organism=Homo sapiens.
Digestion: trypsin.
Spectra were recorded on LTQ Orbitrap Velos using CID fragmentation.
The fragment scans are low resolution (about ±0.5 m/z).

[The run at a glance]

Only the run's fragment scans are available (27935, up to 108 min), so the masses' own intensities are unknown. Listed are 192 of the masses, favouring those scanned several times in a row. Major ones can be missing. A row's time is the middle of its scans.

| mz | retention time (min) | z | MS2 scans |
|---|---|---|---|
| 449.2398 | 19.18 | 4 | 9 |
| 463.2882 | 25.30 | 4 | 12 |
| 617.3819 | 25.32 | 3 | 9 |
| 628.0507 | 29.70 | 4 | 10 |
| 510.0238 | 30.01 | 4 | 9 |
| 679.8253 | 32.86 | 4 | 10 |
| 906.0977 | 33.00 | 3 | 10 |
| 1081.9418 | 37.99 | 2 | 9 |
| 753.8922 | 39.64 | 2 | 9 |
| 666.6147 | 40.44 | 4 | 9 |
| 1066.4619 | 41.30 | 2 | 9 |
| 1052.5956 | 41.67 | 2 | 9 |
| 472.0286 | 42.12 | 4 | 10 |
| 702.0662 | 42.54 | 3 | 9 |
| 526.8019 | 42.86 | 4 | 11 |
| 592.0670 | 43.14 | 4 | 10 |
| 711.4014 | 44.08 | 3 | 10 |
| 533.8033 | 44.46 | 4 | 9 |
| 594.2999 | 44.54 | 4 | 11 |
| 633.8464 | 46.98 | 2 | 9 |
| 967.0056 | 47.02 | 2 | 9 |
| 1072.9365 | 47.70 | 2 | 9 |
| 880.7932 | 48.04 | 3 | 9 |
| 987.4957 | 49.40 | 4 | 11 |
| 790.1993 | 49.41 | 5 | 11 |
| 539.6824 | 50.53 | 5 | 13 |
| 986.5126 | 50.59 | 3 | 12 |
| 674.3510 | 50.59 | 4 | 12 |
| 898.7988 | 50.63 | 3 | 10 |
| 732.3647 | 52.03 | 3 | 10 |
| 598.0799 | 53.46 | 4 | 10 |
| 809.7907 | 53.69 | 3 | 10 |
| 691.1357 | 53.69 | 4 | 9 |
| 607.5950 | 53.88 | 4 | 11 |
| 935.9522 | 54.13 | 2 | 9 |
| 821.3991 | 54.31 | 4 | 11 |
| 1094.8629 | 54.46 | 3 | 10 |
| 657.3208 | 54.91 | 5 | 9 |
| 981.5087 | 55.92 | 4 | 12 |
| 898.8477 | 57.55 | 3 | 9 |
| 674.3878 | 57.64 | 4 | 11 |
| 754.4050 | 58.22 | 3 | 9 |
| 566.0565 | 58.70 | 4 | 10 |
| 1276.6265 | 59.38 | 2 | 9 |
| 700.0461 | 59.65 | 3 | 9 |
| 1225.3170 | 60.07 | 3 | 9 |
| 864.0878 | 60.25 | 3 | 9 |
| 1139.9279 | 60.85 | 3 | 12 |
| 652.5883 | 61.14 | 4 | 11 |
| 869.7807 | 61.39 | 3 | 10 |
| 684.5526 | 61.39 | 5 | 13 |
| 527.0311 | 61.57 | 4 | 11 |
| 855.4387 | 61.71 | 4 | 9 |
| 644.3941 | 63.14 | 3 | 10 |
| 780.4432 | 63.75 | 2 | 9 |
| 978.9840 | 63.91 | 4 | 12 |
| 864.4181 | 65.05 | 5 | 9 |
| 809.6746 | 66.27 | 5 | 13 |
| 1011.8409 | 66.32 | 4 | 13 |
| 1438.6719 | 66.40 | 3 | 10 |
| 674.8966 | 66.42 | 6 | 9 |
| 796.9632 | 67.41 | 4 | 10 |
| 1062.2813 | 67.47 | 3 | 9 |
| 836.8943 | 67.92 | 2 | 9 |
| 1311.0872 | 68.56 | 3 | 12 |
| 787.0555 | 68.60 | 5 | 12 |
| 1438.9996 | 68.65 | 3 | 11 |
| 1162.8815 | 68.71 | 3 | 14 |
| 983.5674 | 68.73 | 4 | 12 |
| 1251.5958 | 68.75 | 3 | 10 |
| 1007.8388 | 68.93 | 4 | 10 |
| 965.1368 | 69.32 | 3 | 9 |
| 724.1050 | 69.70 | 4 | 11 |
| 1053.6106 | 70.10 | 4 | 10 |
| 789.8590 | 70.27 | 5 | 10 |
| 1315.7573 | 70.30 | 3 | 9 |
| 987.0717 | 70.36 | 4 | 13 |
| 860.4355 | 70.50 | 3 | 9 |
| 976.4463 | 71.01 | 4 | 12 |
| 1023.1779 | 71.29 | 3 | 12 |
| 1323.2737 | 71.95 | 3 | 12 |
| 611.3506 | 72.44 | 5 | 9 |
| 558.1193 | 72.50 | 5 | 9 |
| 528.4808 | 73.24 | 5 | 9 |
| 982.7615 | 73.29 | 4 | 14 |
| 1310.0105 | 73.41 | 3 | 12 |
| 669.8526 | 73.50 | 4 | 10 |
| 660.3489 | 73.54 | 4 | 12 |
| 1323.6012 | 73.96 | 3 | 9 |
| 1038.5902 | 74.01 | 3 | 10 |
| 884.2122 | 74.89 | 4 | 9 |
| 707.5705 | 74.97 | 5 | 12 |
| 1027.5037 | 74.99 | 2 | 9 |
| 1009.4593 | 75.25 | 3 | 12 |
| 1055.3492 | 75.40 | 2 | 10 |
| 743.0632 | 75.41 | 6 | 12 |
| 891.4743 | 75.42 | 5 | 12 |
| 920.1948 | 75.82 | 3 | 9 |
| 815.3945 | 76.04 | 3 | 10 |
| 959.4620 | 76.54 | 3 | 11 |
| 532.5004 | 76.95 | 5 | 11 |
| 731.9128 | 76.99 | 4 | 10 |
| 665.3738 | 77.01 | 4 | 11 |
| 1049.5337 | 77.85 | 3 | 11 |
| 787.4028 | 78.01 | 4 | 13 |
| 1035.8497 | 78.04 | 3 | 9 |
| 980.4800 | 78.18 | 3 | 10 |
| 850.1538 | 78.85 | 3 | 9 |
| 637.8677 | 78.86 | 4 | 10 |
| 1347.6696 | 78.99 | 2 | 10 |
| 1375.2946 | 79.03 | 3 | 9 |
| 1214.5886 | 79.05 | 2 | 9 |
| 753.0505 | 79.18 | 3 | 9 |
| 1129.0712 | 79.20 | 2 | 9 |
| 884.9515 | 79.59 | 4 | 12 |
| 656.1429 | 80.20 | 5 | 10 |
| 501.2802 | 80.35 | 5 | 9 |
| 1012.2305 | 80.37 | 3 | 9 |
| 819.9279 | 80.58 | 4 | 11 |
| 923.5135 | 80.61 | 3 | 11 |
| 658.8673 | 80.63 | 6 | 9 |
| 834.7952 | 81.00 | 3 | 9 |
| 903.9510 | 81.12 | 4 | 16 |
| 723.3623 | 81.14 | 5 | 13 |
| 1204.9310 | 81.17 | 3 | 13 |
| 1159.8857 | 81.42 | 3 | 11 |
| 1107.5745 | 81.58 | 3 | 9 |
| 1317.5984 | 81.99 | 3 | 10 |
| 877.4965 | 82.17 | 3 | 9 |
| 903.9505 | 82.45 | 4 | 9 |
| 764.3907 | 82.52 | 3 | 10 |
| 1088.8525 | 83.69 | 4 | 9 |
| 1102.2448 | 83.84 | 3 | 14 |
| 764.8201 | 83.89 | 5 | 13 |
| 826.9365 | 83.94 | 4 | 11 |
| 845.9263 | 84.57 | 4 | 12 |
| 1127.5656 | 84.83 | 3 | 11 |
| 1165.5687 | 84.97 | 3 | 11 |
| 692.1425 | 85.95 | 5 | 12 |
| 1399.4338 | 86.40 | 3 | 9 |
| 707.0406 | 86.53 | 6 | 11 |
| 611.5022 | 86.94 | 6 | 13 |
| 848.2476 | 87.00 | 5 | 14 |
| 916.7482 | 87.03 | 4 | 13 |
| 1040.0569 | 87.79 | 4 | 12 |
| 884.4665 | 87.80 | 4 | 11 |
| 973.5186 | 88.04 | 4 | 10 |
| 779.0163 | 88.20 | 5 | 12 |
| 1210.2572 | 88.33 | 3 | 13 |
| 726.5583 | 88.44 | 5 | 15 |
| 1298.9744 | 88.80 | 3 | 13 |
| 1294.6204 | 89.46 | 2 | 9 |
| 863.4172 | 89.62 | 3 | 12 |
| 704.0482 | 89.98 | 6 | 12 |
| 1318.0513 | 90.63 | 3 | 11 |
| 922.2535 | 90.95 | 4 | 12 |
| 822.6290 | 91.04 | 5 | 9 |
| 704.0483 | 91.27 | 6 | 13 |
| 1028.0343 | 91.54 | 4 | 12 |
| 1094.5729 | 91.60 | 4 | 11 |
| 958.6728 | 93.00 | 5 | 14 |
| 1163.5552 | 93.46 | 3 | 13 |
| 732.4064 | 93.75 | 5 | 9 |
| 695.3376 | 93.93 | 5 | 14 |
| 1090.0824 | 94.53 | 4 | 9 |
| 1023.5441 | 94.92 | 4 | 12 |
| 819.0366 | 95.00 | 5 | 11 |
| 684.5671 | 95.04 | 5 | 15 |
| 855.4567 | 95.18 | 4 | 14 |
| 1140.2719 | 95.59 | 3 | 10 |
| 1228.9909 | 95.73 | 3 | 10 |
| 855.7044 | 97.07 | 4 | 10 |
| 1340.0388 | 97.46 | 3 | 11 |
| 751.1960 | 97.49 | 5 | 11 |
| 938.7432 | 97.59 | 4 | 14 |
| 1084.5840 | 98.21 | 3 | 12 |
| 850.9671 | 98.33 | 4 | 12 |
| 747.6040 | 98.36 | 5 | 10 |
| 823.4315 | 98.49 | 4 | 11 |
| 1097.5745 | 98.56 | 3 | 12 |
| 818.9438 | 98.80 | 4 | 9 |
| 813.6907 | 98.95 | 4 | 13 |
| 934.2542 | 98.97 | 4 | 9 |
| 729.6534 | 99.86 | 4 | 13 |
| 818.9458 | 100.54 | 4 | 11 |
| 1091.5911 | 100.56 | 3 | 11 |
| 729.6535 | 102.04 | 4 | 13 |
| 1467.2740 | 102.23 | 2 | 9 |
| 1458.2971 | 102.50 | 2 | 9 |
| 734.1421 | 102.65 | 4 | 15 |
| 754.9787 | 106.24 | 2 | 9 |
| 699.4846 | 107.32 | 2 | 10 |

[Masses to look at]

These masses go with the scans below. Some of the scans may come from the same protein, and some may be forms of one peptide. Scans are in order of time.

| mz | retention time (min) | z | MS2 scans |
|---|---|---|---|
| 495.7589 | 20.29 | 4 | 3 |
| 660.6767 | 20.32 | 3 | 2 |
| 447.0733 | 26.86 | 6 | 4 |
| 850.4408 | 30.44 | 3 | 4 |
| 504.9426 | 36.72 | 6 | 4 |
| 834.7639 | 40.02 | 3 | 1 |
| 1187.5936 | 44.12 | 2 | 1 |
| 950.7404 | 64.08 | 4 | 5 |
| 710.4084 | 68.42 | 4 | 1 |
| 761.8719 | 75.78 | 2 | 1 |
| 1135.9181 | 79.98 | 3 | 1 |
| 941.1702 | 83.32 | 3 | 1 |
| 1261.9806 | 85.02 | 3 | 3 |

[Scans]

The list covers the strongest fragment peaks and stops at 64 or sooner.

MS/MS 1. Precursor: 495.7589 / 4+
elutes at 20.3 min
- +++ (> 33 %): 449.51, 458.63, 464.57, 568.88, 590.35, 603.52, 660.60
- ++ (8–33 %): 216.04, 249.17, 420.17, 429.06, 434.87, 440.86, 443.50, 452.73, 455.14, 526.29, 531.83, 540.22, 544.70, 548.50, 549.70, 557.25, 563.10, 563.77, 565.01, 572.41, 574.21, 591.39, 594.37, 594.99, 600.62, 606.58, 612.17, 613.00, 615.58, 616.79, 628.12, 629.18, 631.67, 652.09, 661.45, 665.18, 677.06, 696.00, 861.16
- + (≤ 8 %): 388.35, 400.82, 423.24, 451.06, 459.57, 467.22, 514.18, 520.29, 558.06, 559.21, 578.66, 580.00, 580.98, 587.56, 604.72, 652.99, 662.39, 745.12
Top hit: YIKSHYKVGENADSQIK
How sure: firm, 99%
Protein: Histone H1.0 (H1-0, P07305)
Ions assigned:
mz,ion
249.17,a2
440.86,b11+++
452.73,y8++
464.57,b12+++
531.83,b14+++
568.88,y15+++
572.41,y5-H2O
590.35,y5
591.39,y5 iso1
603.52,b10++
606.58,y16+++
629.18,b5
660.60,b11++
696.00,b12++
861.16,b15++

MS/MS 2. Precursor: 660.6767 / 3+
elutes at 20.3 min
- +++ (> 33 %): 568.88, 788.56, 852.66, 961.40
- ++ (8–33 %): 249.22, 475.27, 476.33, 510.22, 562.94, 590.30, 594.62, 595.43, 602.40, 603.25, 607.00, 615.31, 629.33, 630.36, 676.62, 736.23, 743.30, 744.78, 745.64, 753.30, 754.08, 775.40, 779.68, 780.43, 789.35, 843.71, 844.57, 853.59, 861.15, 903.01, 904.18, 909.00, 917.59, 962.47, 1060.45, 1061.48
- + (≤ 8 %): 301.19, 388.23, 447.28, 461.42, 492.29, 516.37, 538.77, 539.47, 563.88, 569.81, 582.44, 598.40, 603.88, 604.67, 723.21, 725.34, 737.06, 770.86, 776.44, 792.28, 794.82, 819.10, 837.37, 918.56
The same neutral mass as scan 1, at another charge and at about the same time. Recurring here: that scan's b5, b15++, y5 and y15+++.
Top hit: YIKSHYKVGENADSQIK
How sure: firm, 99%
Protein: Histone H1.0 (H1-0, P07305)
Ions assigned:
mz,ion
249.22,a2
475.27,y4
476.33,y4 iso1
492.29,b4
510.22,b8++
538.77,b9++
568.88,y15+++
590.30,y5
629.33,b5
676.62,y12++
753.30,b13++
775.40,y7
776.44,y7 iso1
788.56,y14++
792.28,b6
852.66,y15++
861.15,b15++
917.59,b16++
961.40,y9
962.47,y9 iso1
1060.45,y10
1061.48,y10 iso1

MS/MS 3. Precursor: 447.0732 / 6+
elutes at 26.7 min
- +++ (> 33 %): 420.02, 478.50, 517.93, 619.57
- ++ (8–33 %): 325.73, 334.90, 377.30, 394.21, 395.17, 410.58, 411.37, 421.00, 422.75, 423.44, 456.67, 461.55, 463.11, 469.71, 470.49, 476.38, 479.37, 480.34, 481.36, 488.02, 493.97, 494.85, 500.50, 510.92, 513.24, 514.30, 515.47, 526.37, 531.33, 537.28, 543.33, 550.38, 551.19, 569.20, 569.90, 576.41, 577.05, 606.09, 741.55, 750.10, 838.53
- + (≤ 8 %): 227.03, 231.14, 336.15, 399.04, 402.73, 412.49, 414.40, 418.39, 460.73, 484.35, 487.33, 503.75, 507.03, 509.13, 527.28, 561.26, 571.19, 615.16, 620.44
Top hit: KDVHMPKHPELADKNVPNLHVMK
How sure: firm, 99%
Protein: Small ribosomal subunit protein eS10 (RPS10, P46783) (or a close relative)
Ions assigned:
mz,ion
377.30,y3
420.02,y7++
480.34,b4
487.33,b8++
514.30,y4
741.55,y6
750.10,b13++
838.53,y7

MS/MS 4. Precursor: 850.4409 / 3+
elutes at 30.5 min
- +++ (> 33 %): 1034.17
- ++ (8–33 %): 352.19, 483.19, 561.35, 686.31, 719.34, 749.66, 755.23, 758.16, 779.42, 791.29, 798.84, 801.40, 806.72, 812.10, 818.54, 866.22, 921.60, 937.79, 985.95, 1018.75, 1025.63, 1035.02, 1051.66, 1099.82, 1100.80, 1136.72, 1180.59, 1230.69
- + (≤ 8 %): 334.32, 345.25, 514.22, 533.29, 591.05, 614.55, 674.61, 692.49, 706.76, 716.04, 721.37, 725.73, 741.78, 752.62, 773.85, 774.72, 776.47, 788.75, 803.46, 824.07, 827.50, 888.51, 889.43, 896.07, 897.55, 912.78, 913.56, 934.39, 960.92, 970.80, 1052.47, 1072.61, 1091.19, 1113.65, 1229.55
Relative to scan 3, the neutral mass is about 128.09 Da lighter. Shared peaks include that scan's y4. Shifted by that mass, divided by the ion's charge: scan 3's b4 to 352.19 (b3 here), b13++ to 686.31 (b12++ here).
Top hit: DVHMPKHPELADKNVPNLHVMK
How sure: good, 90%
Protein: Small ribosomal subunit protein eS10 (RPS10, P46783) (or a close relative)
Ions assigned:
mz,ion
352.19,b3
483.19,b4
514.22,y4
686.31,b12++
758.16,b20+++
779.42,y20+++
827.50,b7-H2O
921.60,y16++
937.79,y8
985.95,y17++
1018.75,b18++
1034.17,y18++
1051.66,y9
1052.47,y9 iso1
1099.82,y19++
1136.72,b20++

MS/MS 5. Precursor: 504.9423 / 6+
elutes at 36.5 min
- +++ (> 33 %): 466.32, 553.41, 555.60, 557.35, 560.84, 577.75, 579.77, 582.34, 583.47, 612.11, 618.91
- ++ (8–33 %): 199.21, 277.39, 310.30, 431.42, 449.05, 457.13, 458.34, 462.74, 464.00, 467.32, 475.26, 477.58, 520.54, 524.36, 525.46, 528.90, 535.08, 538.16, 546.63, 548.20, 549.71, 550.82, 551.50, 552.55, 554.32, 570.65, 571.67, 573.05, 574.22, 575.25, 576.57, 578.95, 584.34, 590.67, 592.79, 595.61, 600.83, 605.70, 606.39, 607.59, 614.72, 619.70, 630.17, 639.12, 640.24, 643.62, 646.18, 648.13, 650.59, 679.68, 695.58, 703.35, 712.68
Top hit: LIKVHLDKAQQNNVEHKVETFSGVYK
How sure: good, 90%
Protein: Small ribosomal subunit protein eS7 (RPS7, P62081)
Ions assigned:
mz,ion
199.21,a2
310.30,y2
466.32,y4
467.32,y4 iso1
553.41,y5
554.32,y5 iso1
577.75,b15+++

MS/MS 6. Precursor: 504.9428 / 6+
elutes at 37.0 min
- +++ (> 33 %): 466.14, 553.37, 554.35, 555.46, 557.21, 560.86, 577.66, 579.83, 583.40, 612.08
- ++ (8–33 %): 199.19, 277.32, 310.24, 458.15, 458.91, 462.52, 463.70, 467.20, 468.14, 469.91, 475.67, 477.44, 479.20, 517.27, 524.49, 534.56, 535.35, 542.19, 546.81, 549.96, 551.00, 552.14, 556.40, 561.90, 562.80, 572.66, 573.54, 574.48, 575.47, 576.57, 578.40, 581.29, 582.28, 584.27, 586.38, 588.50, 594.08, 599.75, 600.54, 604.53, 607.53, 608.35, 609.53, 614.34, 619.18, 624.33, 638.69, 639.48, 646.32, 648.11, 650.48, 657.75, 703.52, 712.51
Same precursor as scan 5 and at about the same time. The peaks in common include scan 5's y2, y4 and y5.
Top hit: LIKVHLDKAQQNNVEHKVETFSGVYK
How sure: good, 90%
Protein: Small ribosomal subunit protein eS7 (RPS7, P62081)
Ions assigned:
mz,ion
199.19,a2
310.24,y2
466.14,y4
467.20,y4 iso1
553.37,y5
554.35,y5 iso1

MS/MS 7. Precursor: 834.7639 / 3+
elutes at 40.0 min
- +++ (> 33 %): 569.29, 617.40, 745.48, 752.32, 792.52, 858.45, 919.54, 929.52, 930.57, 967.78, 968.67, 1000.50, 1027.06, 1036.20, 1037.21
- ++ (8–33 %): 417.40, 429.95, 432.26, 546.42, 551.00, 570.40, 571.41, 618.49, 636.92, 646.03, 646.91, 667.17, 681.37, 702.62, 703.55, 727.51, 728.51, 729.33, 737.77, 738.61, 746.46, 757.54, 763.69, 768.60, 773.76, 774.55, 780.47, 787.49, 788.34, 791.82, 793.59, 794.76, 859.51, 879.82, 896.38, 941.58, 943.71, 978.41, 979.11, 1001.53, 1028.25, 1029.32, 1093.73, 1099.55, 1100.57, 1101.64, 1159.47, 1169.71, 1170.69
Top hit: KSTDHPKYSDMIVAAIQAEKNR
How sure: firm, 99%
Protein: Histone H1.0 (H1-0, P07305)
Ions assigned:
mz,ion
417.40,y3
429.95,y7++
432.26,b4
546.42,y4
569.29,b5
617.40,y5
618.49,y5 iso1
646.03,b11++
702.62,b12++
745.48,y6
746.46,y6 iso1
752.32,b13++
773.76,y14++
787.49,b14++
858.45,y7
859.51,y7 iso1
879.82,b16++
929.52,y8
930.57,y8 iso1
943.71,b17++
967.78,y17++
979.11,b18++
1000.50,y9
1001.53,y9 iso1
1036.20,y18++
1093.73,y19++
1099.55,y10
1100.57,y10 iso1
1159.47,b10

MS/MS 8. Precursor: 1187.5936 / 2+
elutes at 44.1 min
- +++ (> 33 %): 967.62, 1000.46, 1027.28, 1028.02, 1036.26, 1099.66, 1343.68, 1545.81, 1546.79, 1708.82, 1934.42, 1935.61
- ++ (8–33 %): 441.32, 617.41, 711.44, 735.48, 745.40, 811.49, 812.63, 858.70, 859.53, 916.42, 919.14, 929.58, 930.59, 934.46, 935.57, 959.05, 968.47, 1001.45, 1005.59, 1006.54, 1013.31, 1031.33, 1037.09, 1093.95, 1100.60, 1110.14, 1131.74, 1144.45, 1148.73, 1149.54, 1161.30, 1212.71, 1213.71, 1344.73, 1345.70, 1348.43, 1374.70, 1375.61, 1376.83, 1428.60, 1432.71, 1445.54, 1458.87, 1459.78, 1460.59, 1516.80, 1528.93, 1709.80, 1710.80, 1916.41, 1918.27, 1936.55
Compared with scan 7, this peptide measures about 128.10 Da lighter. The peaks in common include scan 7's y5, y6, y7, y8, y9, y10, y17++ and y18++. Moved by the same mass: scan 7's b5 to 441.32 (b4 here), b10 to 1031.33 (b9 here).
Top hit: STDHPKYSDMIVAAIQAEKNR
How sure: firm, 99%
Protein: Histone H1.0 (H1-0, P07305)
Ions assigned:
mz,ion
441.32,b4
617.41,y5
745.40,y6
811.49,b7-H2O
812.63,b7-H2O iso1
858.70,y7
916.42,b8
919.14,y16++
929.58,y8
930.59,y8 iso1
967.62,y17++
1000.46,y9
1001.45,y9 iso1
1013.31,b9-H2O
1027.28,y18-H2O++
1031.33,b9
1036.26,y18++
1099.66,y10
1100.60,y10 iso1
1144.45,b10-H2O or y20++
1212.71,y11
1343.68,y12
1344.73,y12 iso1
1374.70,b12
1428.60,b13-NH3
1445.54,b13
1458.87,y13
1459.78,y13 iso1
1516.80,b14
1545.81,y14
1546.79,y14 iso1
1708.82,y15
1709.80,y15 iso1

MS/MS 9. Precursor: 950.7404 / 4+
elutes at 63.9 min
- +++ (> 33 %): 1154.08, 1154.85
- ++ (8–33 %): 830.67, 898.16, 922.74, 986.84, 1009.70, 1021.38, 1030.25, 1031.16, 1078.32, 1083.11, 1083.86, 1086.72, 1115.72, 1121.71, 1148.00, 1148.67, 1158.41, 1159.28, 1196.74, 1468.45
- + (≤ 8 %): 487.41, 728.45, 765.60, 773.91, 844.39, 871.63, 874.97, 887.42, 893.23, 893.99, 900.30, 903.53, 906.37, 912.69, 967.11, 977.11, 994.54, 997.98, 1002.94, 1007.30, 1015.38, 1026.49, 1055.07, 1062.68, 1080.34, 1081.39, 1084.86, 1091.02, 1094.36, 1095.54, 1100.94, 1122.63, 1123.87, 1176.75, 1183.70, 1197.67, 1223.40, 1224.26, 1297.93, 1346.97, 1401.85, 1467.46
Top hit: IVKPNGEKPDEFESGISQALLELEMN(+0.98)SDLKAQLR
How sure: speculative, 35%
Could also be: IVKPN(+0.98)GEKPDEFESGISQALLELEMNSDLKAQLR [speculative, 35%]; IVKPNGEKPDEFESGISQ(+0.98)ALLELEMNSDLKAQLR [speculative, 15%]
The fragments leave the site open.
Protein: Small ribosomal subunit protein eS7 (RPS7, P62081), if the peptide is right
Ions assigned for the leading candidate:
mz,ion
487.41,y4
728.45,y6
986.84,y17++ or b27+++
1083.86,y29+++
1115.72,y20++
1121.71,y30+++
1154.08,y31+++
1159.28,y21++
1176.75,y10
1196.74,y32+++

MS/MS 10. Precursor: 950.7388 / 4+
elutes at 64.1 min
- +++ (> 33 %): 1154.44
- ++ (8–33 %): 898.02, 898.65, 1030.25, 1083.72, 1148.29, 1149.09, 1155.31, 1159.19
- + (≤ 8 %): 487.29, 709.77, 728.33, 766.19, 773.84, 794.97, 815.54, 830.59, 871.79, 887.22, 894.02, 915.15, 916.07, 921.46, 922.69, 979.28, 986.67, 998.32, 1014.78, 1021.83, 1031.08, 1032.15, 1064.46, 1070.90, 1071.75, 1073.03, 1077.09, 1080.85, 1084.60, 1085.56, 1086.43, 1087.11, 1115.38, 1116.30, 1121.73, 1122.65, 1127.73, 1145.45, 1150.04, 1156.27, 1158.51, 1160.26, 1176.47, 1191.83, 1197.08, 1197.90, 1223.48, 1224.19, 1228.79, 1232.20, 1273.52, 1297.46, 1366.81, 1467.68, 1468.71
Top hit: IVKPN(+0.98)GEKPDEFESGISQALLELEMNSDLKAQLR
How sure: tentative, 55%
Could also be: IVKPNGEKPDEFESGISQ(+0.98)ALLELEMNSDLKAQLR [speculative, 25%]
The fragments leave the site open.
Protein: Small ribosomal subunit protein eS7 (RPS7, P62081)
Ions assigned for the leading candidate:
mz,ion
830.59,y14++
915.15,b17++
922.69,y16++
1014.78,b19++
1030.25,y18++
1115.38,y20++
1148.29,y31-H2O+++ or y31-NH3+++

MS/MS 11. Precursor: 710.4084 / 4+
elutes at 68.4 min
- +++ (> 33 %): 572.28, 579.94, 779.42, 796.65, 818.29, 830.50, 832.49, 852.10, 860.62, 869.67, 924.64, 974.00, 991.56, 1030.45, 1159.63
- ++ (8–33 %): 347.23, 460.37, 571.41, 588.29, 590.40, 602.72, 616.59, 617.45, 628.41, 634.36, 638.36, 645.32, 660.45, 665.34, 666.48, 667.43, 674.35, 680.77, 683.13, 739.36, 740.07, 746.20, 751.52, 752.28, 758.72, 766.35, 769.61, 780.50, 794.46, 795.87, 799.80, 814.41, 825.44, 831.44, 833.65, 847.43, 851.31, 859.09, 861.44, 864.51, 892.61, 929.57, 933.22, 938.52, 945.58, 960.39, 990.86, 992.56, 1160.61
Top hit: RLEPLGIIVKELTGDMQLSKSEILR
How sure: firm, 99%
Protein: Activating signal cointegrator 1 complex subunit 3 (ASCC3, Q8N3C0)
Ions assigned:
mz,ion
617.45,y5
660.45,y11++
666.48,b6
739.36,y13++
751.52,b14-H2O++ or a7
779.42,b7
780.50,b7 iso1
795.87,y14++
814.41,y7-H2O or y22+++
818.29,b15++
832.49,y7
833.65,y7 iso1
860.62,y15++
892.61,b8
924.64,y16++
938.52,b17-H2O++
945.58,y8
974.00,y17++
991.56,b9
992.56,b9 iso1
1030.45,y18++

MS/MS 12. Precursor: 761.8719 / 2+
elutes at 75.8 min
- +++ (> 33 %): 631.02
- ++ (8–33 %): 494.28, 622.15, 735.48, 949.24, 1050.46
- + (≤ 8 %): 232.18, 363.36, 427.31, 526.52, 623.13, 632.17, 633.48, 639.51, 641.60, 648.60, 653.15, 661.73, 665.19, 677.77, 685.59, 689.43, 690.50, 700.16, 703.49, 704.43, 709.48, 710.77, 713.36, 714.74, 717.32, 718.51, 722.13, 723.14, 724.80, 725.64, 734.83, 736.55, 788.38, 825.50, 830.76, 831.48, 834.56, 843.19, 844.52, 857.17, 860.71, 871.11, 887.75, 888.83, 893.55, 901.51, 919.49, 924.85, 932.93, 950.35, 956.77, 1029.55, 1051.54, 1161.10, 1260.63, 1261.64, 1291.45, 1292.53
Top hit: DFPITDVLQMMGR
How sure: firm, 99%
Protein: Activating signal cointegrator 1 complex subunit 3 (ASCC3, Q8N3C0)
Ions assigned:
mz,ion
232.18,y2
363.36,y3
494.28,y4
622.15,y5
623.13,y5 iso1
631.02,y11++
689.43,b6
735.48,y6
736.55,y6 iso1
788.38,b7
834.56,y7
901.51,b8
949.24,y8
950.35,y8 iso1
1029.55,b9
1050.46,y9
1051.54,y9 iso1
1260.63,y11
1261.64,y11 iso1

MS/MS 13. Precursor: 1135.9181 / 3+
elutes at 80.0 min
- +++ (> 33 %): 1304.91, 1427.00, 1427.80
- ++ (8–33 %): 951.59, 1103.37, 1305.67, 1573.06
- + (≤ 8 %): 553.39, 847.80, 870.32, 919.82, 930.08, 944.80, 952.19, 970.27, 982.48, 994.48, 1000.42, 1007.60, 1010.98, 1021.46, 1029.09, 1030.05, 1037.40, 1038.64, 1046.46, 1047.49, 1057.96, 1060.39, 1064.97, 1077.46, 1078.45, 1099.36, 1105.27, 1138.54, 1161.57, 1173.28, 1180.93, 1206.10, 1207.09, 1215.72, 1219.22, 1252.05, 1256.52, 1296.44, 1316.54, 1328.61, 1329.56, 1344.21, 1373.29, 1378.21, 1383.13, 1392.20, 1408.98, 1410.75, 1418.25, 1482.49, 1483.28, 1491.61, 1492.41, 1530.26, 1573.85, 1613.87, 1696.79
Top hit: none found

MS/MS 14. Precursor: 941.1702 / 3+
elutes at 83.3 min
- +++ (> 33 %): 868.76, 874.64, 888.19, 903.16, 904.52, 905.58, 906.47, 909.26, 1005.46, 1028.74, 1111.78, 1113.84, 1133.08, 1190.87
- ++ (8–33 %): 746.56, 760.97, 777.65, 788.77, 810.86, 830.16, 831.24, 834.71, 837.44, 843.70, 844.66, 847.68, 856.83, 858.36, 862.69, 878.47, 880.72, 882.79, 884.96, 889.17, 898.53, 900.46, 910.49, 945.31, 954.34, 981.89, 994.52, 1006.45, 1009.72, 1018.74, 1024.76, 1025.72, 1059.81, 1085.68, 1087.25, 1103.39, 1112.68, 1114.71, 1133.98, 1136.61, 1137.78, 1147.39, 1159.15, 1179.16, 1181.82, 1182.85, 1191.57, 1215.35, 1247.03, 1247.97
Top hit: SLQLSAWESSIVDRLMTPTLSFLAR
How sure: firm, 99%
Protein: MAP7 domain-containing protein 1 (MAP7D1, Q3KQU3)
Ions assigned:
mz,ion
760.97,y13++
843.70,b15++
874.64,y23+++
904.52,y8
905.58,y8 iso1
909.26,b16++
954.34,y17++
1005.46,y9
1006.45,y9 iso1
1018.74,y18++
1111.78,y19++
1136.61,y10
1147.39,y20++
1190.87,y21++

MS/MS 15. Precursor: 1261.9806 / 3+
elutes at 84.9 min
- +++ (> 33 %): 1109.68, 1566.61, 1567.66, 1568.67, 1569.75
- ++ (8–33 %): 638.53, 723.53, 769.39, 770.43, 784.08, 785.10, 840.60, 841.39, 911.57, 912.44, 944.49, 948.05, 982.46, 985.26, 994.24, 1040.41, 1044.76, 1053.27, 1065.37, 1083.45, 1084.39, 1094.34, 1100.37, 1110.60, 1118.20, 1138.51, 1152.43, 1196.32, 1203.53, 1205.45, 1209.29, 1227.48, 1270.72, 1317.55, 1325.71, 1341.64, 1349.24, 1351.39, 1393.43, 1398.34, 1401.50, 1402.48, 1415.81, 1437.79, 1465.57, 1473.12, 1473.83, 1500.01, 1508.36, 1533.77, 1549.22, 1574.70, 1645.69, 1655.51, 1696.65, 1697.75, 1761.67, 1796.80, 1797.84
Top hit: AFKIIPALSNWEQILYVTEPEAWTAAAMYQATR selected as M+1
How sure: tentative, 45%
Could also be: AFKIIPALSN(+0.98)WEQILYVTEPEAWTAAAMYQATR [speculative, 35%]; AFKIIPALSNWEQ(+0.98)ILYVTEPEAWTAAAMYQATR [speculative, 10%]
The 1 Da shift has two readings: isotope or deamidation.
Protein: Bystin (BYSL, Q13895)
Ions assigned for the leading candidate:
mz,ion
723.53,b7-H2O
769.39,y6
784.08,y14++
840.60,y7
911.57,y8
944.49,b16++
982.46,y9
985.26,b17-H2O++
994.24,b17++
1044.76,b18++
1083.45,y10
1401.50,b24++
1465.57,y25++
1566.61,y14
1796.80,y16

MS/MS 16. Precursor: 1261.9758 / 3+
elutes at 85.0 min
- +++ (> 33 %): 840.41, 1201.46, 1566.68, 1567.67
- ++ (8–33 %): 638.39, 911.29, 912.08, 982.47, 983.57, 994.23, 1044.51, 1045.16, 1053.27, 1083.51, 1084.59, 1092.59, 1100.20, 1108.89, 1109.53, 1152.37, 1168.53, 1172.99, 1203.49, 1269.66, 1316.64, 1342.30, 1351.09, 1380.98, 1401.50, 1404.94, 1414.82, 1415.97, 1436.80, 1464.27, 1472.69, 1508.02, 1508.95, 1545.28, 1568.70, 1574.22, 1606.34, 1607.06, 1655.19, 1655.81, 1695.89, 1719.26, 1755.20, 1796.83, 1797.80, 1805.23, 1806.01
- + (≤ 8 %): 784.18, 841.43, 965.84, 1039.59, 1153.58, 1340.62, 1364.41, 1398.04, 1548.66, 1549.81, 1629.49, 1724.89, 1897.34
Top hit: AFKIIPALSN(+0.98)WEQILYVTEPEAWTAAAMYQATR
How sure: fair, 65%
Could also be: AFKIIPALSNWEQ(+0.98)ILYVTEPEAWTAAAMYQATR [speculative, 10%]
The fragments leave the site open.
Protein: Bystin (BYSL, Q13895), if the peptide is right
Ions assigned for the leading candidate:
mz,ion
638.39,y5
784.18,y14++
840.41,y7
841.43,y7 iso1
911.29,y8
982.47,y9
983.57,y9 iso1
1039.59,b10-NH3
1045.16,b18++
1083.51,y10
1084.59,y10 iso1
1109.53,b19++
1269.66,y11
1340.62,y12
1342.30,b23-H2O++
1351.09,b23++
1472.69,b26++
1566.68,y14
1567.67,y14 iso1
1574.22,b28++
1606.34,y28++
1655.19,b29++
1695.89,y15
1719.26,y30++ or b30++
1755.20,b31++
1796.83,y16

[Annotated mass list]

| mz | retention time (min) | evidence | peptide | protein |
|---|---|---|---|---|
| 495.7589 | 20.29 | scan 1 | YIKSHYKVGENADSQIK | H1-0 |
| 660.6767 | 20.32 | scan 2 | YIKSHYKVGENADSQIK | H1-0 |
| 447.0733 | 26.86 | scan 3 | KDVHMPKHPELADKNVPNLHVMK | RPS10 (or a close relative) |
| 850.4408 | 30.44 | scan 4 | DVHMPKHPELADKNVPNLHVMK | RPS10 (or a close relative) |
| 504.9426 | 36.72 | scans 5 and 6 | LIKVHLDKAQQNNVEHKVETFSGVYK | RPS7 |
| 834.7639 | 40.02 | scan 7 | KSTDHPKYSDMIVAAIQAEKNR | H1-0 |
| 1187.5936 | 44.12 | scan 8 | STDHPKYSDMIVAAIQAEKNR | H1-0 |
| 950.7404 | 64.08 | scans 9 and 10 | IVKPN(+0.98)GEKPDEFESGISQALLELEMNSDLKAQLR (site uncertain) | RPS7 |
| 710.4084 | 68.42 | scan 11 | RLEPLGIIVKELTGDMQLSKSEILR | ASCC3 |
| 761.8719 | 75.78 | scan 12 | DFPITDVLQMMGR | ASCC3 |
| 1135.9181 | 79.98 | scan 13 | unlabelled | - |
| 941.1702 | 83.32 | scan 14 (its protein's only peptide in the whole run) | SLQLSAWESSIVDRLMTPTLSFLAR | MAP7D1 (rests on one peptide) |
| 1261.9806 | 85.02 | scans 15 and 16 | AFKIIPALSN(+0.98)WEQILYVTEPEAWTAAAMYQATR (uncertain) | BYSL, if the peptide is right |

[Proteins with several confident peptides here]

- Scans 1, 2, 7 and 8: 3 peptides of Histone H1.0 (H1-0, P07305). These scans cover residues 21-42 and 53-69 of its 194 residues.
- Scans 3 and 4: 2 peptides of Small ribosomal subunit protein eS10 (RPS10, P46783). These scans cover residues 25-47 of its 165 residues. Each could also come from a close relative.
- Scans 5, 6 and 10: 2 peptides of Small ribosomal subunit protein eS7 (RPS7, P62081). These scans cover residues 8-41 and 153-178 of its 194 residues. Scan 9 may belong here too.
- Scans 11 and 12: 2 peptides of Activating signal cointegrator 1 complex subunit 3 (ASCC3, Q8N3C0). These scans cover residues 553-577 and 1677-1689 of its 2202 residues.